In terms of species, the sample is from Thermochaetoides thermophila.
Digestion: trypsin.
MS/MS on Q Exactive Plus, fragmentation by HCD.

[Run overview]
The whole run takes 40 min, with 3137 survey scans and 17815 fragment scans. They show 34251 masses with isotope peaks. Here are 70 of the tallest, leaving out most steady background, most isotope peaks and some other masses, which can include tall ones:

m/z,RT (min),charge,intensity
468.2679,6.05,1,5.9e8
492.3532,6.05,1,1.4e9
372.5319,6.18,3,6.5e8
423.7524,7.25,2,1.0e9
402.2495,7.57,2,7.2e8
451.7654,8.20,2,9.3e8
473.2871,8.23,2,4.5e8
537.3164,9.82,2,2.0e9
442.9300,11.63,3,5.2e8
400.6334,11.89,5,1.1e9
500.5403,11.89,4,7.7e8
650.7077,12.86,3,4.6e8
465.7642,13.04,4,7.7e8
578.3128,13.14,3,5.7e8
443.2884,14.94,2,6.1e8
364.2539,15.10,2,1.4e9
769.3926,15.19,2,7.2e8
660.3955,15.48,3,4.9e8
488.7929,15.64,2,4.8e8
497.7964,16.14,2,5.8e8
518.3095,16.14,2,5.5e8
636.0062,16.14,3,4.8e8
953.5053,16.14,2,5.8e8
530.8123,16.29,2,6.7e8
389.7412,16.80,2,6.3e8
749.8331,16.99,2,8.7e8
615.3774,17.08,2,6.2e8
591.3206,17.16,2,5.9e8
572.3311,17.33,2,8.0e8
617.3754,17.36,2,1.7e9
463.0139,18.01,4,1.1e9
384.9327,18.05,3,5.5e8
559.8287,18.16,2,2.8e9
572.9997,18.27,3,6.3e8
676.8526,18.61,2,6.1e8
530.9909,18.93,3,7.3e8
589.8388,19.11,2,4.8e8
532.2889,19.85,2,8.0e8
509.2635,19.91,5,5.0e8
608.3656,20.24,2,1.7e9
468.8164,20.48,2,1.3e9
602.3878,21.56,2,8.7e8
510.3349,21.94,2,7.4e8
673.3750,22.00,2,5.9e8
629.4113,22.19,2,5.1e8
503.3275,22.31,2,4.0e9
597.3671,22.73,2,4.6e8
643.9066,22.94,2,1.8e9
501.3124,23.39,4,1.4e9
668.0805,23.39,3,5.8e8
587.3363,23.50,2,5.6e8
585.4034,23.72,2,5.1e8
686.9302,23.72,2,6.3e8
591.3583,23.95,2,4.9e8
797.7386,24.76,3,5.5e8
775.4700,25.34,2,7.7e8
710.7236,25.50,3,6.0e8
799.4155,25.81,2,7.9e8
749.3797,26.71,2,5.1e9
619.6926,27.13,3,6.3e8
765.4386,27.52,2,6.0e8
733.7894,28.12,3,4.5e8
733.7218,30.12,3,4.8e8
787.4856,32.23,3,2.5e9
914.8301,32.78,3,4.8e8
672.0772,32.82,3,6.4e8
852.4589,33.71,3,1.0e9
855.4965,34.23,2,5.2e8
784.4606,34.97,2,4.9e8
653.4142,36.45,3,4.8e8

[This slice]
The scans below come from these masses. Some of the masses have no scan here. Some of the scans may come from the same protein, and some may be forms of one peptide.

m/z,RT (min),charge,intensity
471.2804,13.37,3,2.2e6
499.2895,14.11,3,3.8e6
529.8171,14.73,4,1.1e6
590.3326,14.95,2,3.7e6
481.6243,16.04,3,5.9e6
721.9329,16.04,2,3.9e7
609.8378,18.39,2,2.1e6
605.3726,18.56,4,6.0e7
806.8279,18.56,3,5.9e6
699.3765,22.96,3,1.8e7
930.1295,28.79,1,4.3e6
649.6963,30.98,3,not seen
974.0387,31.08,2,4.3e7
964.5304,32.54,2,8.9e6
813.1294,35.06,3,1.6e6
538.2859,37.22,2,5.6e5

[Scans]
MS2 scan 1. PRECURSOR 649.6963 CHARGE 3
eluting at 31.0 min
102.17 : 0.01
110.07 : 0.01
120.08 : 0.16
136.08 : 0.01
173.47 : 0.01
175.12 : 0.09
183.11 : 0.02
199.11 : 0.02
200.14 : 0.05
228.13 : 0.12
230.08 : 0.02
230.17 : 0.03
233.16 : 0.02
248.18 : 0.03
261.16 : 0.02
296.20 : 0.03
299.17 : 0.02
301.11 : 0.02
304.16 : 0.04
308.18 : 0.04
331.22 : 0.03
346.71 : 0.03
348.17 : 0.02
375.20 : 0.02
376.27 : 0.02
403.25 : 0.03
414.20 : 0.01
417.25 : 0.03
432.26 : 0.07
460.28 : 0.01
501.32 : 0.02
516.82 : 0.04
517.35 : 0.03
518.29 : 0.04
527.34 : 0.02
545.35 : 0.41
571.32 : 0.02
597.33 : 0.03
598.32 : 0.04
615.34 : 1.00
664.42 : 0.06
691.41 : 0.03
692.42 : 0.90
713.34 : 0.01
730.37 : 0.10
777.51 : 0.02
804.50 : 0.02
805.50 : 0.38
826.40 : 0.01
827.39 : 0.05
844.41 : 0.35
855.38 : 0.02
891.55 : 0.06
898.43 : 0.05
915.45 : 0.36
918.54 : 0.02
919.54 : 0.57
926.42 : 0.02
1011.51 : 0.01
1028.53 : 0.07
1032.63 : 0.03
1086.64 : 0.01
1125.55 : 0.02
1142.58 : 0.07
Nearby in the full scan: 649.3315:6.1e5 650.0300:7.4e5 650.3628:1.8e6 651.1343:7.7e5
Rank 1: (+229.16)-TTLFLNLANDPTIER
Certainty: 0.99
Ions assigned:
- 120.08: immonium F
- 175.12: y1
- 199.11: PT internal
- 200.14: LN-CO internal
- 228.13: LN internal
- 230.08: ND internal
- 230.17: whole tag
- 233.16: LF-CO internal
- 261.16: LF internal
- 299.17: y5-H2O++
- 301.11: AND internal
- 304.16: y2
- 308.18: y5++
- 331.22: b1
- 375.20: FLN internal
- 414.20: y7-NH3++
- 417.25: y3
- 432.26: b2
- 517.35: a3
- 518.29: y4
- 527.34: b3-H2O
- 545.35: b3
- 597.33: y5-H2O
- 598.32: y5-NH3
- 615.34: y5
- 664.42: a4
- 692.42: b4
- 713.34: y6-NH3
- 730.37: y6
- 777.51: a5
- 805.50: b5
- 826.40: y7-H2O
- 827.39: y7-NH3
- 844.41: y7
- 891.55: a6
- 898.43: y8-NH3
- 915.45: y8
- 919.54: b6
- 1011.51: y9-NH3
- 1028.53: y9
- 1032.63: b7
- 1086.64: b8-NH3
- 1125.55: y10-NH3
- 1142.58: y10

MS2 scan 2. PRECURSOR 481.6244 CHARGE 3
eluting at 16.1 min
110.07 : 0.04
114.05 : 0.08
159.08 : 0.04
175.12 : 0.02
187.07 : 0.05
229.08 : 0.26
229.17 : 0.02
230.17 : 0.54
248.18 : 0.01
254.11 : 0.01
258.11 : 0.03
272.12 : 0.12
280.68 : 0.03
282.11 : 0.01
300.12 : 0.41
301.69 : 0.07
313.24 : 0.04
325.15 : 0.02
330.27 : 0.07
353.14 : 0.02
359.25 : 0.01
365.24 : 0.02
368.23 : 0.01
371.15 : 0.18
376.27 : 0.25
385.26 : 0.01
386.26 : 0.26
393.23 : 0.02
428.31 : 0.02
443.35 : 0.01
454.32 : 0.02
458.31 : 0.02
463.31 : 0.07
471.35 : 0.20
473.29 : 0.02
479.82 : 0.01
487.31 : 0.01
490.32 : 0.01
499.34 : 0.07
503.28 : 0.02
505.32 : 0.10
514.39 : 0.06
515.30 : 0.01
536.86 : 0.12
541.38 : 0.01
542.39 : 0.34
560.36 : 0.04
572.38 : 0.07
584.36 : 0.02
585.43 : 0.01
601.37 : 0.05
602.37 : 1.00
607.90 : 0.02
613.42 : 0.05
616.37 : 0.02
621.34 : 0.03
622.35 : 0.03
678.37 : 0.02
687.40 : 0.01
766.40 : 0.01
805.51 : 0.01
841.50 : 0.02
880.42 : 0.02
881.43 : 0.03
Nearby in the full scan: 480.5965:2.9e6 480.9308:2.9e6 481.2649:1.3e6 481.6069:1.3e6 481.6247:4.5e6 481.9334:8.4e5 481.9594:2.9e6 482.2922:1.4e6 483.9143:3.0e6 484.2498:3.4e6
Rank 1: (+42.01)-ADAALK(+229.16)PEK(+229.16)
Certainty: 0.99
Ions assigned:
- 114.05: b1
- 159.08: DA-CO internal
- 187.07: DA internal
- 229.08: b2
- 230.17: whole tag
- 258.11: DAA internal
- 272.12: a3
- 282.11: b3-H2O
- 300.12: b3
- 301.69: y3++
- 353.14: b4-H2O
- 359.25: y1-NH3
- 371.15: b4
- 376.27: y1
- 443.35: LK(+229.16)-CO internal
- 471.35: LK(+229.16) internal
- 487.31: y2-H2O
- 505.32: y2
- 536.86: y5++
- 542.39: ALK(+229.16) internal
- 572.38: y6++
- 584.36: y3-H2O
- 602.37: y3
- 607.90: y7++
- 613.42: AALK(+229.16) internal
- 841.50: b6
Probably co-isolated: (+229.16)-YLDGSDPSK(+229.16) [z=3] - y2 463.31, y3 560.36, b3 621.34, b4 678.37, b6 880.42

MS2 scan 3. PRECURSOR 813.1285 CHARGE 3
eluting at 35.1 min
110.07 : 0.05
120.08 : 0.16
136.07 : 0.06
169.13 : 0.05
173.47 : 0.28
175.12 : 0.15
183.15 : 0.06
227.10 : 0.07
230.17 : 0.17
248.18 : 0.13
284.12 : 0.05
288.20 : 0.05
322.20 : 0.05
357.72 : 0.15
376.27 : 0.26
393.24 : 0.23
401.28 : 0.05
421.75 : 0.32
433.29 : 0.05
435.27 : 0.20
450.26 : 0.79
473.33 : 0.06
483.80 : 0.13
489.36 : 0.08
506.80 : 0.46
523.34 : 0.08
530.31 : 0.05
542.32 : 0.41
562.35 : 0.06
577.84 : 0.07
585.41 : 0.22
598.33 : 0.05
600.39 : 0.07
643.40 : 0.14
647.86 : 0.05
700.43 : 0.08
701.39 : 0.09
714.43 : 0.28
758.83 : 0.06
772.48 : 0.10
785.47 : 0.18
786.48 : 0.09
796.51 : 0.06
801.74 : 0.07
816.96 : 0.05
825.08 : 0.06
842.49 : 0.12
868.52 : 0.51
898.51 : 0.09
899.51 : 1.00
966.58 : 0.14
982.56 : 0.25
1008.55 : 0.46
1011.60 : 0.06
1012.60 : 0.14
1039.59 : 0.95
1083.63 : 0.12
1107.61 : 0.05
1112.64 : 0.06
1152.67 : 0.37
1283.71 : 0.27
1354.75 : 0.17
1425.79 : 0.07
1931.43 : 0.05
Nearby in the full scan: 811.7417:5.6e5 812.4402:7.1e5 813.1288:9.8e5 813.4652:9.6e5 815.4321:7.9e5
Rank 1: (+229.16)-ATAGLAAGGLAAMIGNPADLALIR
Certainty: 0.99
Ions assigned:
- 175.12: y1
- 230.17: whole tag
- 284.12: PAD internal
- 288.20: y2
- 401.28: y3
- 530.31: b4
- 585.41: y5
- 643.40: b5
- 700.43: y6
- 714.43: b6
- 785.47: b7
- 842.49: b8
- 868.52: y8
- 899.51: b9
- 982.56: y9
- 1012.60: b10
- 1039.59: y10
- 1083.63: b11
- 1152.67: y11
- 1283.71: y12
- 1354.75: y13
- 1425.79: y14

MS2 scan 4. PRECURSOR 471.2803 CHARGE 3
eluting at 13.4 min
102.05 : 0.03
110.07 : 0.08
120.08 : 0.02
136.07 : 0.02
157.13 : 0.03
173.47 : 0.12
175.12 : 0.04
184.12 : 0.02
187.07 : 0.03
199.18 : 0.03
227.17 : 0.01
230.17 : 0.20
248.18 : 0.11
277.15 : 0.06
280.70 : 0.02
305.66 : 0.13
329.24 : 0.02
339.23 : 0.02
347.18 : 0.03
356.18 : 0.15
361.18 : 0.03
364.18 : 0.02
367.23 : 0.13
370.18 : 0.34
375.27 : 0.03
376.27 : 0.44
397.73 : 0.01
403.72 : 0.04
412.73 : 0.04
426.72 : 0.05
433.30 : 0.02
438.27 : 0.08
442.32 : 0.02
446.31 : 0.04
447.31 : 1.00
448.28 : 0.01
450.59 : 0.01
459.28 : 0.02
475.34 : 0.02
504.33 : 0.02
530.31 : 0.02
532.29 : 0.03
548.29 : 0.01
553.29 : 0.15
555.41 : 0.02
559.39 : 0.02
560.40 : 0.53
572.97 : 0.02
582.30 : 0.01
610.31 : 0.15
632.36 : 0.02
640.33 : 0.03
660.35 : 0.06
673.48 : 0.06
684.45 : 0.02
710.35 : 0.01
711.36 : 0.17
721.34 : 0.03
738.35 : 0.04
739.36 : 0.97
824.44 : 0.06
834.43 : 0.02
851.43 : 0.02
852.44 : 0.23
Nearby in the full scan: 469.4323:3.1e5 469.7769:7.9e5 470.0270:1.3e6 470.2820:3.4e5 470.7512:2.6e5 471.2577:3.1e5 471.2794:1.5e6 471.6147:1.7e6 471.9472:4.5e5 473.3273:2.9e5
Rank 1: (+229.16)-HAN(+0.98)GEILAK(+229.16)
Certainty: 0.99
Ions assigned:
- 102.05: immonium E
- 110.07: immonium H
- 184.12: b1++
- 187.07: AN(+0.98) internal
- 199.18: IL-CO internal
- 227.17: IL internal
- 230.17: whole tag
- 277.15: b3++
- 280.70: y3++
- 305.66: b4++
- 339.23: a1
- 361.18: b5-H2O++
- 367.23: b1
- 370.18: b5++
- 376.27: y1
- 426.72: b6++
- 438.27: b2
- 447.31: y2
- 553.29: b3
- 560.40: y3
- 610.31: b4
- 673.48: y4
- 711.36: a5
- 721.34: b5-H2O
- 739.36: b5
- 824.44: a6
- 834.43: b6-H2O
- 852.44: b6

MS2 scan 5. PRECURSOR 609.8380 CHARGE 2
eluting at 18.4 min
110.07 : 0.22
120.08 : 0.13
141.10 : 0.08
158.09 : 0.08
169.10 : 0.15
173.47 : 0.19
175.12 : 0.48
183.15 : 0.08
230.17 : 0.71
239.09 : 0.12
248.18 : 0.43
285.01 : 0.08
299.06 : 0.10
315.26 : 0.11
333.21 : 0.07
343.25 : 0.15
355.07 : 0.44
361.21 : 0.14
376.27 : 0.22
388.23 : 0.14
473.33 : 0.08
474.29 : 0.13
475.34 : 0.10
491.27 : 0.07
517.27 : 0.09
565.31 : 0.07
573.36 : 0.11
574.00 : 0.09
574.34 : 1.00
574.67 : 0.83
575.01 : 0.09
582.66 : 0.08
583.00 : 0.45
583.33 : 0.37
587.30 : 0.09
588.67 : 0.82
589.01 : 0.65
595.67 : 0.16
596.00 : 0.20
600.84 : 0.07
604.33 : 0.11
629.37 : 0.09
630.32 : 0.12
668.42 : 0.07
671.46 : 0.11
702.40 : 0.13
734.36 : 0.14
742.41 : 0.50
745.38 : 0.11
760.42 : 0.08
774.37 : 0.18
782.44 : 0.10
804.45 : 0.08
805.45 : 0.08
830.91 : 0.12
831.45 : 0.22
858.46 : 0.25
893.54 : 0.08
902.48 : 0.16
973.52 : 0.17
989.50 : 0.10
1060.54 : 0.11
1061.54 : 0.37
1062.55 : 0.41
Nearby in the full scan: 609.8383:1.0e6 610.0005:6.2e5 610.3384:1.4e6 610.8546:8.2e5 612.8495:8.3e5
Rank 1: (+229.16)-MLVEEAAAR
Certainty: 0.99
Ions assigned:
- 158.09: y1-NH3
- 175.12: y1
- 230.17: whole tag
- 333.21: a1
- 361.21: b1
- 388.23: y4
- 474.29: b2
- 517.27: y5
- 573.36: b3
- 702.40: b4
- 745.38: y7
- 831.45: b5
- 858.46: y8
- 902.48: b6
- 973.52: b7

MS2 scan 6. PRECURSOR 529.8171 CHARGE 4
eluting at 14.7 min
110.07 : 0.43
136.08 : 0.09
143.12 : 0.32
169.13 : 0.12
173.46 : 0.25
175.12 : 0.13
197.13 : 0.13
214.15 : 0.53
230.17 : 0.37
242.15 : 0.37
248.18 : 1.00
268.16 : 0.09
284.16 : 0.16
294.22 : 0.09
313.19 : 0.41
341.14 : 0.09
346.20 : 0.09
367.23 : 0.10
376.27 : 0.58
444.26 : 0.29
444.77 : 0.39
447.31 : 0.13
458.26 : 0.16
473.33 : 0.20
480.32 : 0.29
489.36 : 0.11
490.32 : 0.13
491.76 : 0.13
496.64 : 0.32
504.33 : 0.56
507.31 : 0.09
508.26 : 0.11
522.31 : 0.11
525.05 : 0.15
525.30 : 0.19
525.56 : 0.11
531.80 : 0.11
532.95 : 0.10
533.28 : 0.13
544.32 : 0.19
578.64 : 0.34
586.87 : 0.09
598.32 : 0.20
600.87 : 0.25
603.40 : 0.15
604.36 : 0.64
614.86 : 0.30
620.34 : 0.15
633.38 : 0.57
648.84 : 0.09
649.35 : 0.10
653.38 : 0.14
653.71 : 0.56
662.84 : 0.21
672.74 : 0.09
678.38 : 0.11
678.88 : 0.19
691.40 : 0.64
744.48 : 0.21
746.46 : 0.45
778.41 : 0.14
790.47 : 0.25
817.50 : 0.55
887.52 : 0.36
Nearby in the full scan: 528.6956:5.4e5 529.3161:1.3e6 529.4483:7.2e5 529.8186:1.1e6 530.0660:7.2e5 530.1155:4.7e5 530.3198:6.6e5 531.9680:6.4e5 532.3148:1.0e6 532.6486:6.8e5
Rank 1: (+229.16)-K(+229.16)WDSSPGRPSALK(+229.16)
Certainty: 0.90
Ions assigned:
- 230.17: whole tag
- 294.22: b1++
- 376.27: y1
- 444.77: b3++
- 458.26: b8+++
- 489.36: y2
- 525.56: parent-NH3++++
- 531.80: b5++
- 614.86: y10++
- 678.38: b8-NH3++
- 744.48: y5

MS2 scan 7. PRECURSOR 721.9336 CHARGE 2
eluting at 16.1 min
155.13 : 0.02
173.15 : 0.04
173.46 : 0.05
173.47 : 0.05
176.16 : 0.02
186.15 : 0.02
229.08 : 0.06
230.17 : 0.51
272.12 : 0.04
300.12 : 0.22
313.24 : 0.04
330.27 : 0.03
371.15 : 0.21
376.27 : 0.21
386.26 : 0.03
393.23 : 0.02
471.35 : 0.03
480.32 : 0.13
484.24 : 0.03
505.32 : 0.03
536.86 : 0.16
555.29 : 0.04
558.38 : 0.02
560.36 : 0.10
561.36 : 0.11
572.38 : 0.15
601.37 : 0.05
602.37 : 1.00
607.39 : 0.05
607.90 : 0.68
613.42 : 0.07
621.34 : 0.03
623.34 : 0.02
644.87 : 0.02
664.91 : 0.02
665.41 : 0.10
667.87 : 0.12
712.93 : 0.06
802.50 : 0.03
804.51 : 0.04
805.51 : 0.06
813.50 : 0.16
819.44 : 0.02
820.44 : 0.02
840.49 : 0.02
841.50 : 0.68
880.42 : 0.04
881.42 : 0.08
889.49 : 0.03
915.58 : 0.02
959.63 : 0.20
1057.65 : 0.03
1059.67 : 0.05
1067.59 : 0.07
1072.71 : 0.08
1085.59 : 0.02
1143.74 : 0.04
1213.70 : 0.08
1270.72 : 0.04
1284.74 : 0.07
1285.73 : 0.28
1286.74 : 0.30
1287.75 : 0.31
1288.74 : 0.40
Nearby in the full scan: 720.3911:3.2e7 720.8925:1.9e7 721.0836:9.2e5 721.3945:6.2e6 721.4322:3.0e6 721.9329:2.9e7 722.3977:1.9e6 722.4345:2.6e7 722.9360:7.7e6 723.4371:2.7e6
The same neutral mass as scan 2, at another charge and at about the same time. Recurring here: scan 2's b4, b6, y1, y2, y3, y5++, y6++ and y7++.
Rank 1: (+42.01)-ADAALK(+229.16)PEK(+229.16)
Certainty: 0.99
Ions assigned:
- 229.08: b2
- 230.17: whole tag
- 272.12: a3
- 300.12: b3
- 371.15: b4
- 376.27: y1
- 471.35: LK(+229.16) internal
- 480.32: y4++
- 484.24: b5
- 505.32: y2
- 536.86: y5++
- 572.38: y6++
- 602.37: y3
- 607.90: y7++
- 613.42: AALK(+229.16) internal
- 665.41: y8++
- 712.93: parent-H2O++
- 813.50: a6
- 841.50: b6
- 959.63: y4
- 1067.59: b8
- 1072.71: y5
- 1143.74: y6
Probably co-isolated: (+229.16)-YLDGSDPSK(+229.16) [z=2] - y3 560.36, b3 621.34, y6 819.44, b6 880.42

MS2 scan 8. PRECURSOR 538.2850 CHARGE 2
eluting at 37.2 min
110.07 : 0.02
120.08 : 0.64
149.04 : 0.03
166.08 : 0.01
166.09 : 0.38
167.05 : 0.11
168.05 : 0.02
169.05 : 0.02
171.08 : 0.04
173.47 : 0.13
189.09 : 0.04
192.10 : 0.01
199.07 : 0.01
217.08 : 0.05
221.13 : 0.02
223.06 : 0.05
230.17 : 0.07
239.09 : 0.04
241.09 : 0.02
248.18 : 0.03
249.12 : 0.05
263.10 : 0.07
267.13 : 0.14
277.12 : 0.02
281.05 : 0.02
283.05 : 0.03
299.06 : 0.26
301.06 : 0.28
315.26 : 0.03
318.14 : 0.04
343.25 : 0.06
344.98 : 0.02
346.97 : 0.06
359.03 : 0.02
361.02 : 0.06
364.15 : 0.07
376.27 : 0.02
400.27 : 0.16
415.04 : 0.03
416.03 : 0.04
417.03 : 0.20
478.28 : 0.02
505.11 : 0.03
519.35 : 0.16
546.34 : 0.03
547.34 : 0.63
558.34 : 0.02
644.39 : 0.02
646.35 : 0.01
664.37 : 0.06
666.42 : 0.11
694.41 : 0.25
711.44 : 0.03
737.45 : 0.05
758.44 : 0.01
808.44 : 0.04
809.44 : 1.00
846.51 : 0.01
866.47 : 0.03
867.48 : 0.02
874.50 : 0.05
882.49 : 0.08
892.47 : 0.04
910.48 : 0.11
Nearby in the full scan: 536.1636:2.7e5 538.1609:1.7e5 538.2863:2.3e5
Rank 1: (+229.16)-LGFFDTF
Certainty: 0.99
Ions assigned:
- 120.08: immonium F
- 166.09: y1
- 189.09: DT-CO internal
- 199.07: DT-H2O internal
- 217.08: DT internal
- 230.17: whole tag
- 249.12: y2-H2O
- 263.10: FD internal
- 267.13: y2
- 315.26: a1
- 343.25: b1
- 364.15: y3-H2O
- 400.27: b2
- 519.35: a3
- 547.34: b3
- 666.42: a4
- 694.41: b4
- 809.44: b5
- 882.49: a6
- 892.47: b6-H2O
- 910.48: b6

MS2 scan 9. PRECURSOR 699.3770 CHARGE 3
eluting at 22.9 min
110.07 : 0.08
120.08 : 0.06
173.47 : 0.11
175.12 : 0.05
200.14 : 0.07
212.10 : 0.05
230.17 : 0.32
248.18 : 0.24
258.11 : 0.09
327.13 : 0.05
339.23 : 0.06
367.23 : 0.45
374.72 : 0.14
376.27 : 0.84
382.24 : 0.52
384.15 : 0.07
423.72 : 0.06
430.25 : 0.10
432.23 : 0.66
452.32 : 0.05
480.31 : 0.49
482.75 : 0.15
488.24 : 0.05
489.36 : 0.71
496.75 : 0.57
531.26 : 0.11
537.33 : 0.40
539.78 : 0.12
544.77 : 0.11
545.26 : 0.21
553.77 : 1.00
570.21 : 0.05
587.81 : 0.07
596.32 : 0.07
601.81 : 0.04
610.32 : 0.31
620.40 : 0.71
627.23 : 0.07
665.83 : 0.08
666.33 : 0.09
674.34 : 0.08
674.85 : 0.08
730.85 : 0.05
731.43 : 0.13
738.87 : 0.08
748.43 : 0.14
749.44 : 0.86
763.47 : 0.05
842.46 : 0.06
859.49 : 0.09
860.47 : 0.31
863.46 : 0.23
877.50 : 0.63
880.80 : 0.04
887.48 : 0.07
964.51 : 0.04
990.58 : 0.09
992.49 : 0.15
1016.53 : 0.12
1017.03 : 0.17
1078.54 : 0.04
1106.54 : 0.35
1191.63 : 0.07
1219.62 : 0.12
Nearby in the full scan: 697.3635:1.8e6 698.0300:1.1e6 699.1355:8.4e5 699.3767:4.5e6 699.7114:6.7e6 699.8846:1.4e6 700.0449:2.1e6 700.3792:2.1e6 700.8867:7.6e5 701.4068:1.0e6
Rank 1: (+229.16)-HIGPNDENIQEMLK(+229.16)
Certainty: 0.99
Ions assigned:
- 110.07: immonium H
- 212.10: PN internal
- 230.17: whole tag
- 258.11: QE internal
- 327.13: PND internal
- 339.23: a1
- 367.23: b1
- 374.72: b5++
- 376.27: y1
- 384.15: GPND internal
- 423.72: b6-NH3++
- 430.25: y5-H2O++
- 432.23: b6++
- 452.32: a2
- 480.31: b2
- 488.24: b7-NH3++
- 489.36: y2
- 496.75: b7++
- 537.33: b3
- 544.77: b8-H2O++
- 545.26: b8-NH3++
- 553.77: b8++
- 570.21: PNDEN internal
- 601.81: b9-NH3++
- 610.32: b9++
- 620.40: y3
- 665.83: b10-NH3++
- 666.33: y9-NH3++
- 674.34: b10++
- 674.85: y9++
- 731.43: y4-H2O
- 738.87: b11++
- 748.43: b5
- 749.44: y4
- 859.49: y5-H2O
- 860.47: y5-NH3
- 863.46: b6
- 877.50: y5
- 964.51: a7
- 990.58: y6
- 992.49: b7
- 1078.54: a8
- 1106.54: b8
- 1191.63: a9
- 1219.62: b9

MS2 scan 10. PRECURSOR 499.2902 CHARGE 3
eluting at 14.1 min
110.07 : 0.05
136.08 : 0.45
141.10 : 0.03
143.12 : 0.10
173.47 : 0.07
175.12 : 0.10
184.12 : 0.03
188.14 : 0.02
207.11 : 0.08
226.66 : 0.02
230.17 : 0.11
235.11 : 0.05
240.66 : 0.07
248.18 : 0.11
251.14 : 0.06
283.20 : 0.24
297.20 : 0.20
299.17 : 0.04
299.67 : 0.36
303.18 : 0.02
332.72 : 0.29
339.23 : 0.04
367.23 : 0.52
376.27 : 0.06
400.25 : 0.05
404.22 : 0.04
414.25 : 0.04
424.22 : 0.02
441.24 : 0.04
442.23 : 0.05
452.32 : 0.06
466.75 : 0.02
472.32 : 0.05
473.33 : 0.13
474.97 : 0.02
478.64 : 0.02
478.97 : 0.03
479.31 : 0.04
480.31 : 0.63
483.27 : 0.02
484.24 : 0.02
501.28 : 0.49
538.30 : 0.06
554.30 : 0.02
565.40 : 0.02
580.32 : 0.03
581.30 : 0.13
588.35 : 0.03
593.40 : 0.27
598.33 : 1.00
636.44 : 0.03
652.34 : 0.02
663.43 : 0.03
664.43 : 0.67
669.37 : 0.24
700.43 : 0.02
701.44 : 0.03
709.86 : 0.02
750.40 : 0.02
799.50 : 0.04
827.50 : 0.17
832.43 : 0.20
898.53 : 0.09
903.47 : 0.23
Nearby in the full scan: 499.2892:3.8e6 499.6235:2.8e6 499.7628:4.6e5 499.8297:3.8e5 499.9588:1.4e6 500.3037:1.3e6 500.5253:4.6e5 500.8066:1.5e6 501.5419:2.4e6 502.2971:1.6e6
Rank 1: (+229.16)-HIIAYAPPTQR
Certainty: 0.99
Ions assigned:
- 110.07: immonium H
- 136.08: immonium Y
- 175.12: y1
- 184.12: b1++
- 207.11: AY-CO internal
- 230.17: whole tag
- 235.11: AY internal
- 240.66: b2++
- 251.14: y4++
- 297.20: b3++
- 299.67: y5++
- 303.18: y2
- 332.72: b4++
- 339.23: a1
- 367.23: b1
- 404.22: y3
- 414.25: b5++
- 424.22: PPTQ internal
- 452.32: a2
- 480.31: b2
- 483.27: y4-H2O
- 501.28: y4
- 565.40: a3
- 580.32: y5-H2O
- 581.30: y5-NH3
- 593.40: b3
- 598.33: y5
- 636.44: a4
- 652.34: y6-NH3
- 664.43: b4
- 669.37: y6
- 799.50: a5
- 827.50: b5
- 832.43: y7
- 898.53: b6
- 903.47: y8

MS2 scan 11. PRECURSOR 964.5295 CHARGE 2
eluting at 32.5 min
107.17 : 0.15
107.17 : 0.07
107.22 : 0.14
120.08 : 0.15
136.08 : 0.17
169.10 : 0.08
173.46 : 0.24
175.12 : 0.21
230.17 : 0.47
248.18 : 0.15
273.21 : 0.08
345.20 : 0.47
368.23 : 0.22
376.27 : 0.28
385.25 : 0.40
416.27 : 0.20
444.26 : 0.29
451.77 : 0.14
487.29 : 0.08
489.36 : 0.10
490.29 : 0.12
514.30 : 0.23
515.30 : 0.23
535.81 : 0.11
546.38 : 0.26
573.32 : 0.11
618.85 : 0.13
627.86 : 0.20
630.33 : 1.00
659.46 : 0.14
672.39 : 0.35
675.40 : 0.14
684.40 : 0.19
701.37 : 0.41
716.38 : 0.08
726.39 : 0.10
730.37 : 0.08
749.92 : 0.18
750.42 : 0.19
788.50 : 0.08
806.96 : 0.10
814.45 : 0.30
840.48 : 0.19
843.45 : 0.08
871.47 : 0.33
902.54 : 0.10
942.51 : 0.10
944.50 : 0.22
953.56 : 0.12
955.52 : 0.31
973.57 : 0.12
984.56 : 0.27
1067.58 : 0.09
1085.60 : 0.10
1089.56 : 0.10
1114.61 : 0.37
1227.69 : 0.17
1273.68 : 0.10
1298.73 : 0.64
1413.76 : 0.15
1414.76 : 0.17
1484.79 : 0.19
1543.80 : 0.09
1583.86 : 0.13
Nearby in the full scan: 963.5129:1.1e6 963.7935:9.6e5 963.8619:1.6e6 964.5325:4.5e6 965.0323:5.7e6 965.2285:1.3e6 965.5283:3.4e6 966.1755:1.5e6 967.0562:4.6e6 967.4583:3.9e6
Rank 1: (+229.16)-DVADALGITLSEEPLR
Certainty: 0.99
Ions assigned:
- 175.12: y1
- 230.17: whole tag
- 345.20: b1
- 368.23: y3-NH3
- 385.25: y3
- 416.27: a2
- 444.26: b2
- 514.30: y4
- 515.30: b3
- 630.33: b4
- 701.37: b5
- 730.37: y6
- 814.45: b6
- 843.45: y7
- 871.47: b7
- 944.50: y8
- 955.52: parent-H2O++
- 984.56: b8
- 1067.58: b9-H2O
- 1085.60: b9
- 1114.61: y10
- 1227.69: y11
- 1298.73: y12
- 1413.76: y13
- 1414.76: b12
- 1484.79: y14
- 1543.80: b13
- 1583.86: y15

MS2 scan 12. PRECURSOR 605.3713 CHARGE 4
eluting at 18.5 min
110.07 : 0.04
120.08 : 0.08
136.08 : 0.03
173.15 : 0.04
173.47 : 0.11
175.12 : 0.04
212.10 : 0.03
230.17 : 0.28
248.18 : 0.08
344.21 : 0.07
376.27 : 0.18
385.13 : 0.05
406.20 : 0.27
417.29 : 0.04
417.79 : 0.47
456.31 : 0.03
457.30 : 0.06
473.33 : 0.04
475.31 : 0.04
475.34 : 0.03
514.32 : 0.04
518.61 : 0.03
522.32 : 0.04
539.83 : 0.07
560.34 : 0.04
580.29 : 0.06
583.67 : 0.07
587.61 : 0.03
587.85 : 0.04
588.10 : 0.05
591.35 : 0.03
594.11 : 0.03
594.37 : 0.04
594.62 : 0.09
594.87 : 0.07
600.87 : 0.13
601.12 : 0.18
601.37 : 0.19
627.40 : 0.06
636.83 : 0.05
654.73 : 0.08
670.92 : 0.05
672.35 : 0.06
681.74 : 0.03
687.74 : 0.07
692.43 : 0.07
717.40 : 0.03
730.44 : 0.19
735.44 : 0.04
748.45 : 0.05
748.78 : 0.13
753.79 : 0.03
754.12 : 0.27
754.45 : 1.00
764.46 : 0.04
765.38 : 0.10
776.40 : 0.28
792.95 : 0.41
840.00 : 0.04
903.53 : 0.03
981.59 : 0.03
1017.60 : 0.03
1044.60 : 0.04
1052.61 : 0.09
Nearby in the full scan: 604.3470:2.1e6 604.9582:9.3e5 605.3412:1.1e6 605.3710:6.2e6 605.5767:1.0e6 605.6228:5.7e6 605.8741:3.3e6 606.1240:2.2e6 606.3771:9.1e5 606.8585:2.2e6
Rank 1: (+229.16)-NLGLLNK(+229.16)EEDTK(+229.16)K(+229.16)
Certainty: 0.99
Ions assigned:
- 230.17: whole tag
- 344.21: b1
- 376.27: y1
- 417.79: y3++
- 457.30: b2
- 475.31: y4++
- 514.32: b3
- 522.32: y7+++
- 539.83: y5++
- 560.34: y8+++
- 600.87: parent-H2O++++
- 601.12: parent-NH3++++
- 601.37: parent-NH3++++ isotope
- 627.40: b4
- 654.73: y11+++
- 670.92: b8++
- 681.74: b12+++
- 692.43: y12+++
- 735.44: b9++
- 792.95: b10++
- 840.00: y8++
- 981.59: y11++

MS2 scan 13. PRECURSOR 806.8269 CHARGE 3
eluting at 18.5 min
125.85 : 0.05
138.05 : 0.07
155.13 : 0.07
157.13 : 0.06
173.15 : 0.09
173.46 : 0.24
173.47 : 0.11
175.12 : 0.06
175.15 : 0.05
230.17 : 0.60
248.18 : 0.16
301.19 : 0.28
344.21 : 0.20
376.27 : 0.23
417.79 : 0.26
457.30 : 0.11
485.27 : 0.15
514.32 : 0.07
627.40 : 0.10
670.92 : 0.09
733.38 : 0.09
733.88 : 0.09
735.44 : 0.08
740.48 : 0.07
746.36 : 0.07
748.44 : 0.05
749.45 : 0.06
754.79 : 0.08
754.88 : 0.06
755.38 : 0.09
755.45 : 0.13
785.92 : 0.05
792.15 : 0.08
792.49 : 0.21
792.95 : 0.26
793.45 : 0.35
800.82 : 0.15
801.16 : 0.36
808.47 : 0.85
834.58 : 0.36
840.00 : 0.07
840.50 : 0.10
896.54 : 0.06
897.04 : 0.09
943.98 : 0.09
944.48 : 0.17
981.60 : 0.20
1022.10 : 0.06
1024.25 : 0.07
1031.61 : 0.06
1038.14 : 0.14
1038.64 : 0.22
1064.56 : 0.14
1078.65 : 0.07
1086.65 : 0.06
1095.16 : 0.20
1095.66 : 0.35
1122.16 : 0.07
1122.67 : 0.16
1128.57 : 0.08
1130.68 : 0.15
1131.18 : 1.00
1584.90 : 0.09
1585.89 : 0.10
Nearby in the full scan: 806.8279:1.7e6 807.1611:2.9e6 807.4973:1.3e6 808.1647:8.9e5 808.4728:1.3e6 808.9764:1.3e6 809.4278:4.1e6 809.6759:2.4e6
The same neutral mass as scan 12, in a different charge state and at about the same time. Shared peaks include that scan's b4, b8++, b9++, b10++, y1, y3++, y8++ and y11++.
Rank 1: (+229.16)-NLGLLNK(+229.16)EEDTK(+229.16)K(+229.16)
Certainty: 0.99
Ions assigned:
- 230.17: whole tag
- 344.21: b1
- 376.27: y1
- 417.79: y3++
- 457.30: b2
- 514.32: b3
- 627.40: b4
- 670.92: b8++
- 735.44: b9++
- 740.48: b5
- 792.95: b10++
- 793.45: b10++ isotope
- 800.82: parent-H2O+++
- 801.16: parent-NH3+++
- 834.58: y3
- 840.00: y8++
- 840.50: y8++ isotope
- 896.54: y9++
- 897.04: y9++ isotope
- 981.60: y11++
- 1022.10: b12++
- 1038.14: y12++
- 1038.64: y12++ isotope
- 1078.65: y5
- 1584.90: b10

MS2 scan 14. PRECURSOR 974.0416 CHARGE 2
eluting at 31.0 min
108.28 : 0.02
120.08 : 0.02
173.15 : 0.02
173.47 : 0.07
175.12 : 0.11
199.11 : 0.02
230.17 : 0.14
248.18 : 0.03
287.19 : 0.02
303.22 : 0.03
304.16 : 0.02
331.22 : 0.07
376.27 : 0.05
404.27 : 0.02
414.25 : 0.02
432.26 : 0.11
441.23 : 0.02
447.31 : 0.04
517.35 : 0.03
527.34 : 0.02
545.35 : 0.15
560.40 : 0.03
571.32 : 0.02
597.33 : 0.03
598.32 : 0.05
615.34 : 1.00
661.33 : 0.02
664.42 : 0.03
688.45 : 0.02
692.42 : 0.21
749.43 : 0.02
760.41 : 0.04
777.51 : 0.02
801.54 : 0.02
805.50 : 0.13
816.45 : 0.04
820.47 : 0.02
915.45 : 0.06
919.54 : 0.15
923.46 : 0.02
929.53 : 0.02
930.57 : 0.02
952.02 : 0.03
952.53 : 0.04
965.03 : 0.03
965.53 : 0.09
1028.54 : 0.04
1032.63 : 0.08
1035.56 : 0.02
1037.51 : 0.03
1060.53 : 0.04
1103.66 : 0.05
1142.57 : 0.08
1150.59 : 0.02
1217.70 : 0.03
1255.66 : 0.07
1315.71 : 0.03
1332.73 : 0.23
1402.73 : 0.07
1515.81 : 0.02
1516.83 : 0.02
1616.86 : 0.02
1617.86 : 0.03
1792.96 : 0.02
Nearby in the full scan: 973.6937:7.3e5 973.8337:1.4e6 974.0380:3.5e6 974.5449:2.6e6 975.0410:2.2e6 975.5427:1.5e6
The same neutral mass as scan 1, at another charge and at about the same time. Recurring here: scan 1's b6, b7, y1, y2, y5, y8, y9 and y10.
Rank 1: (+229.16)-TTLFLNLANDPTIER
Certainty: 0.99
Ions assigned:
- 120.08: immonium F
- 175.12: y1
- 199.11: PT internal
- 230.17: whole tag
- 303.22: a1
- 304.16: y2
- 331.22: b1
- 404.27: a2
- 414.25: b2-H2O
- 432.26: b2
- 441.23: PTIE internal
- 517.35: a3
- 527.34: b3-H2O
- 545.35: b3
- 597.33: y5-H2O
- 598.32: y5-NH3
- 615.34: y5
- 664.42: a4
- 692.42: b4
- 777.51: a5
- 805.50: b5
- 915.45: y8
- 919.54: b6
- 965.03: parent-H2O++
- 965.53: parent-NH3++
- 1028.54: y9
- 1032.63: b7
- 1103.66: b8
- 1142.57: y10
- 1217.70: b9
- 1255.66: y11
- 1315.71: b10-NH3
- 1332.73: b10
- 1402.73: y12
- 1515.81: y13
- 1616.86: y14
- 1617.86: y14 isotope

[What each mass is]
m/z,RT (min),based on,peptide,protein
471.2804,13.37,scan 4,(+229.16)-HAN(+0.98)GEILAK(+229.16),MMS19 nucleotide excision repair protein (G0S092)
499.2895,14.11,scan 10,(+229.16)-HIIAYAPPTQR,MMS19 nucleotide excision repair protein (G0S092)
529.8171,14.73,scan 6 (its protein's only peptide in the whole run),(+229.16)-K(+229.16)WDSSPGRPSALK(+229.16),DNA primase (G0S2A9) (rests on one peptide)
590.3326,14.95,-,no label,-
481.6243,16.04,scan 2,(+42.01)-ADAALK(+229.16)PEK(+229.16),26S proteasome regulatory subunit rpn5-like protein (G0S1L4)
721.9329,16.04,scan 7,(+42.01)-ADAALK(+229.16)PEK(+229.16),26S proteasome regulatory subunit rpn5-like protein (G0S1L4)
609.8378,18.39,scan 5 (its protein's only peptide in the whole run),(+229.16)-MLVEEAAAR,Uncharacterized protein (G0S6P0) (rests on one peptide)
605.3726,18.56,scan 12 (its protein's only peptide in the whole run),(+229.16)-NLGLLNK(+229.16)EEDTK(+229.16)K(+229.16),NADH dehydrogenase [ubiquinone] iron-sulfur protein 5 (G0SG48) (rests on one peptide)
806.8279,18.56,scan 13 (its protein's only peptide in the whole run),(+229.16)-NLGLLNK(+229.16)EEDTK(+229.16)K(+229.16),NADH dehydrogenase [ubiquinone] iron-sulfur protein 5 (G0SG48) (rests on one peptide)
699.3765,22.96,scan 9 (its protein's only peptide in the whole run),(+229.16)-HIGPNDENIQEMLK(+229.16),Glycine cleavage system P protein (G0S0R1) (rests on one peptide)
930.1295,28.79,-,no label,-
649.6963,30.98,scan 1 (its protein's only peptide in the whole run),(+229.16)-TTLFLNLANDPTIER,Vacuolar proton pump subunit B (G0RY39) (rests on one peptide)
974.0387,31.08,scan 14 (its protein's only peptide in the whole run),(+229.16)-TTLFLNLANDPTIER,Vacuolar proton pump subunit B (G0RY39) (rests on one peptide)
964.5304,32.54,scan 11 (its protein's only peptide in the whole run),(+229.16)-DVADALGITLSEEPLR,TBP-associated factor 6 (G0S770) (rests on one peptide)
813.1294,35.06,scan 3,(+229.16)-ATAGLAAGGLAAMIGNPADLALIR,Mitochondrial 2-oxoglutarate/malate carrier protein (G0SAK7)
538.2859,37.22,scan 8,(+229.16)-LGFFDTF,Mitochondrial 2-oxoglutarate/malate carrier protein (G0SAK7)

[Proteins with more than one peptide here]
- Scans 3 and 8: 2 peptides of Mitochondrial 2-oxoglutarate/malate carrier protein (CTHT_0042630, G0SAK7, Chaetomium thermophilum). These scans cover residues 102-108 and 129-152 of its 314 residues.
- Scans 4 and 10: 2 peptides of MMS19 nucleotide excision repair protein (CTHT_0009200, G0S092, Chaetomium thermophilum). These scans cover residues 1008-1016 and 1190-1200 of its 1228 residues.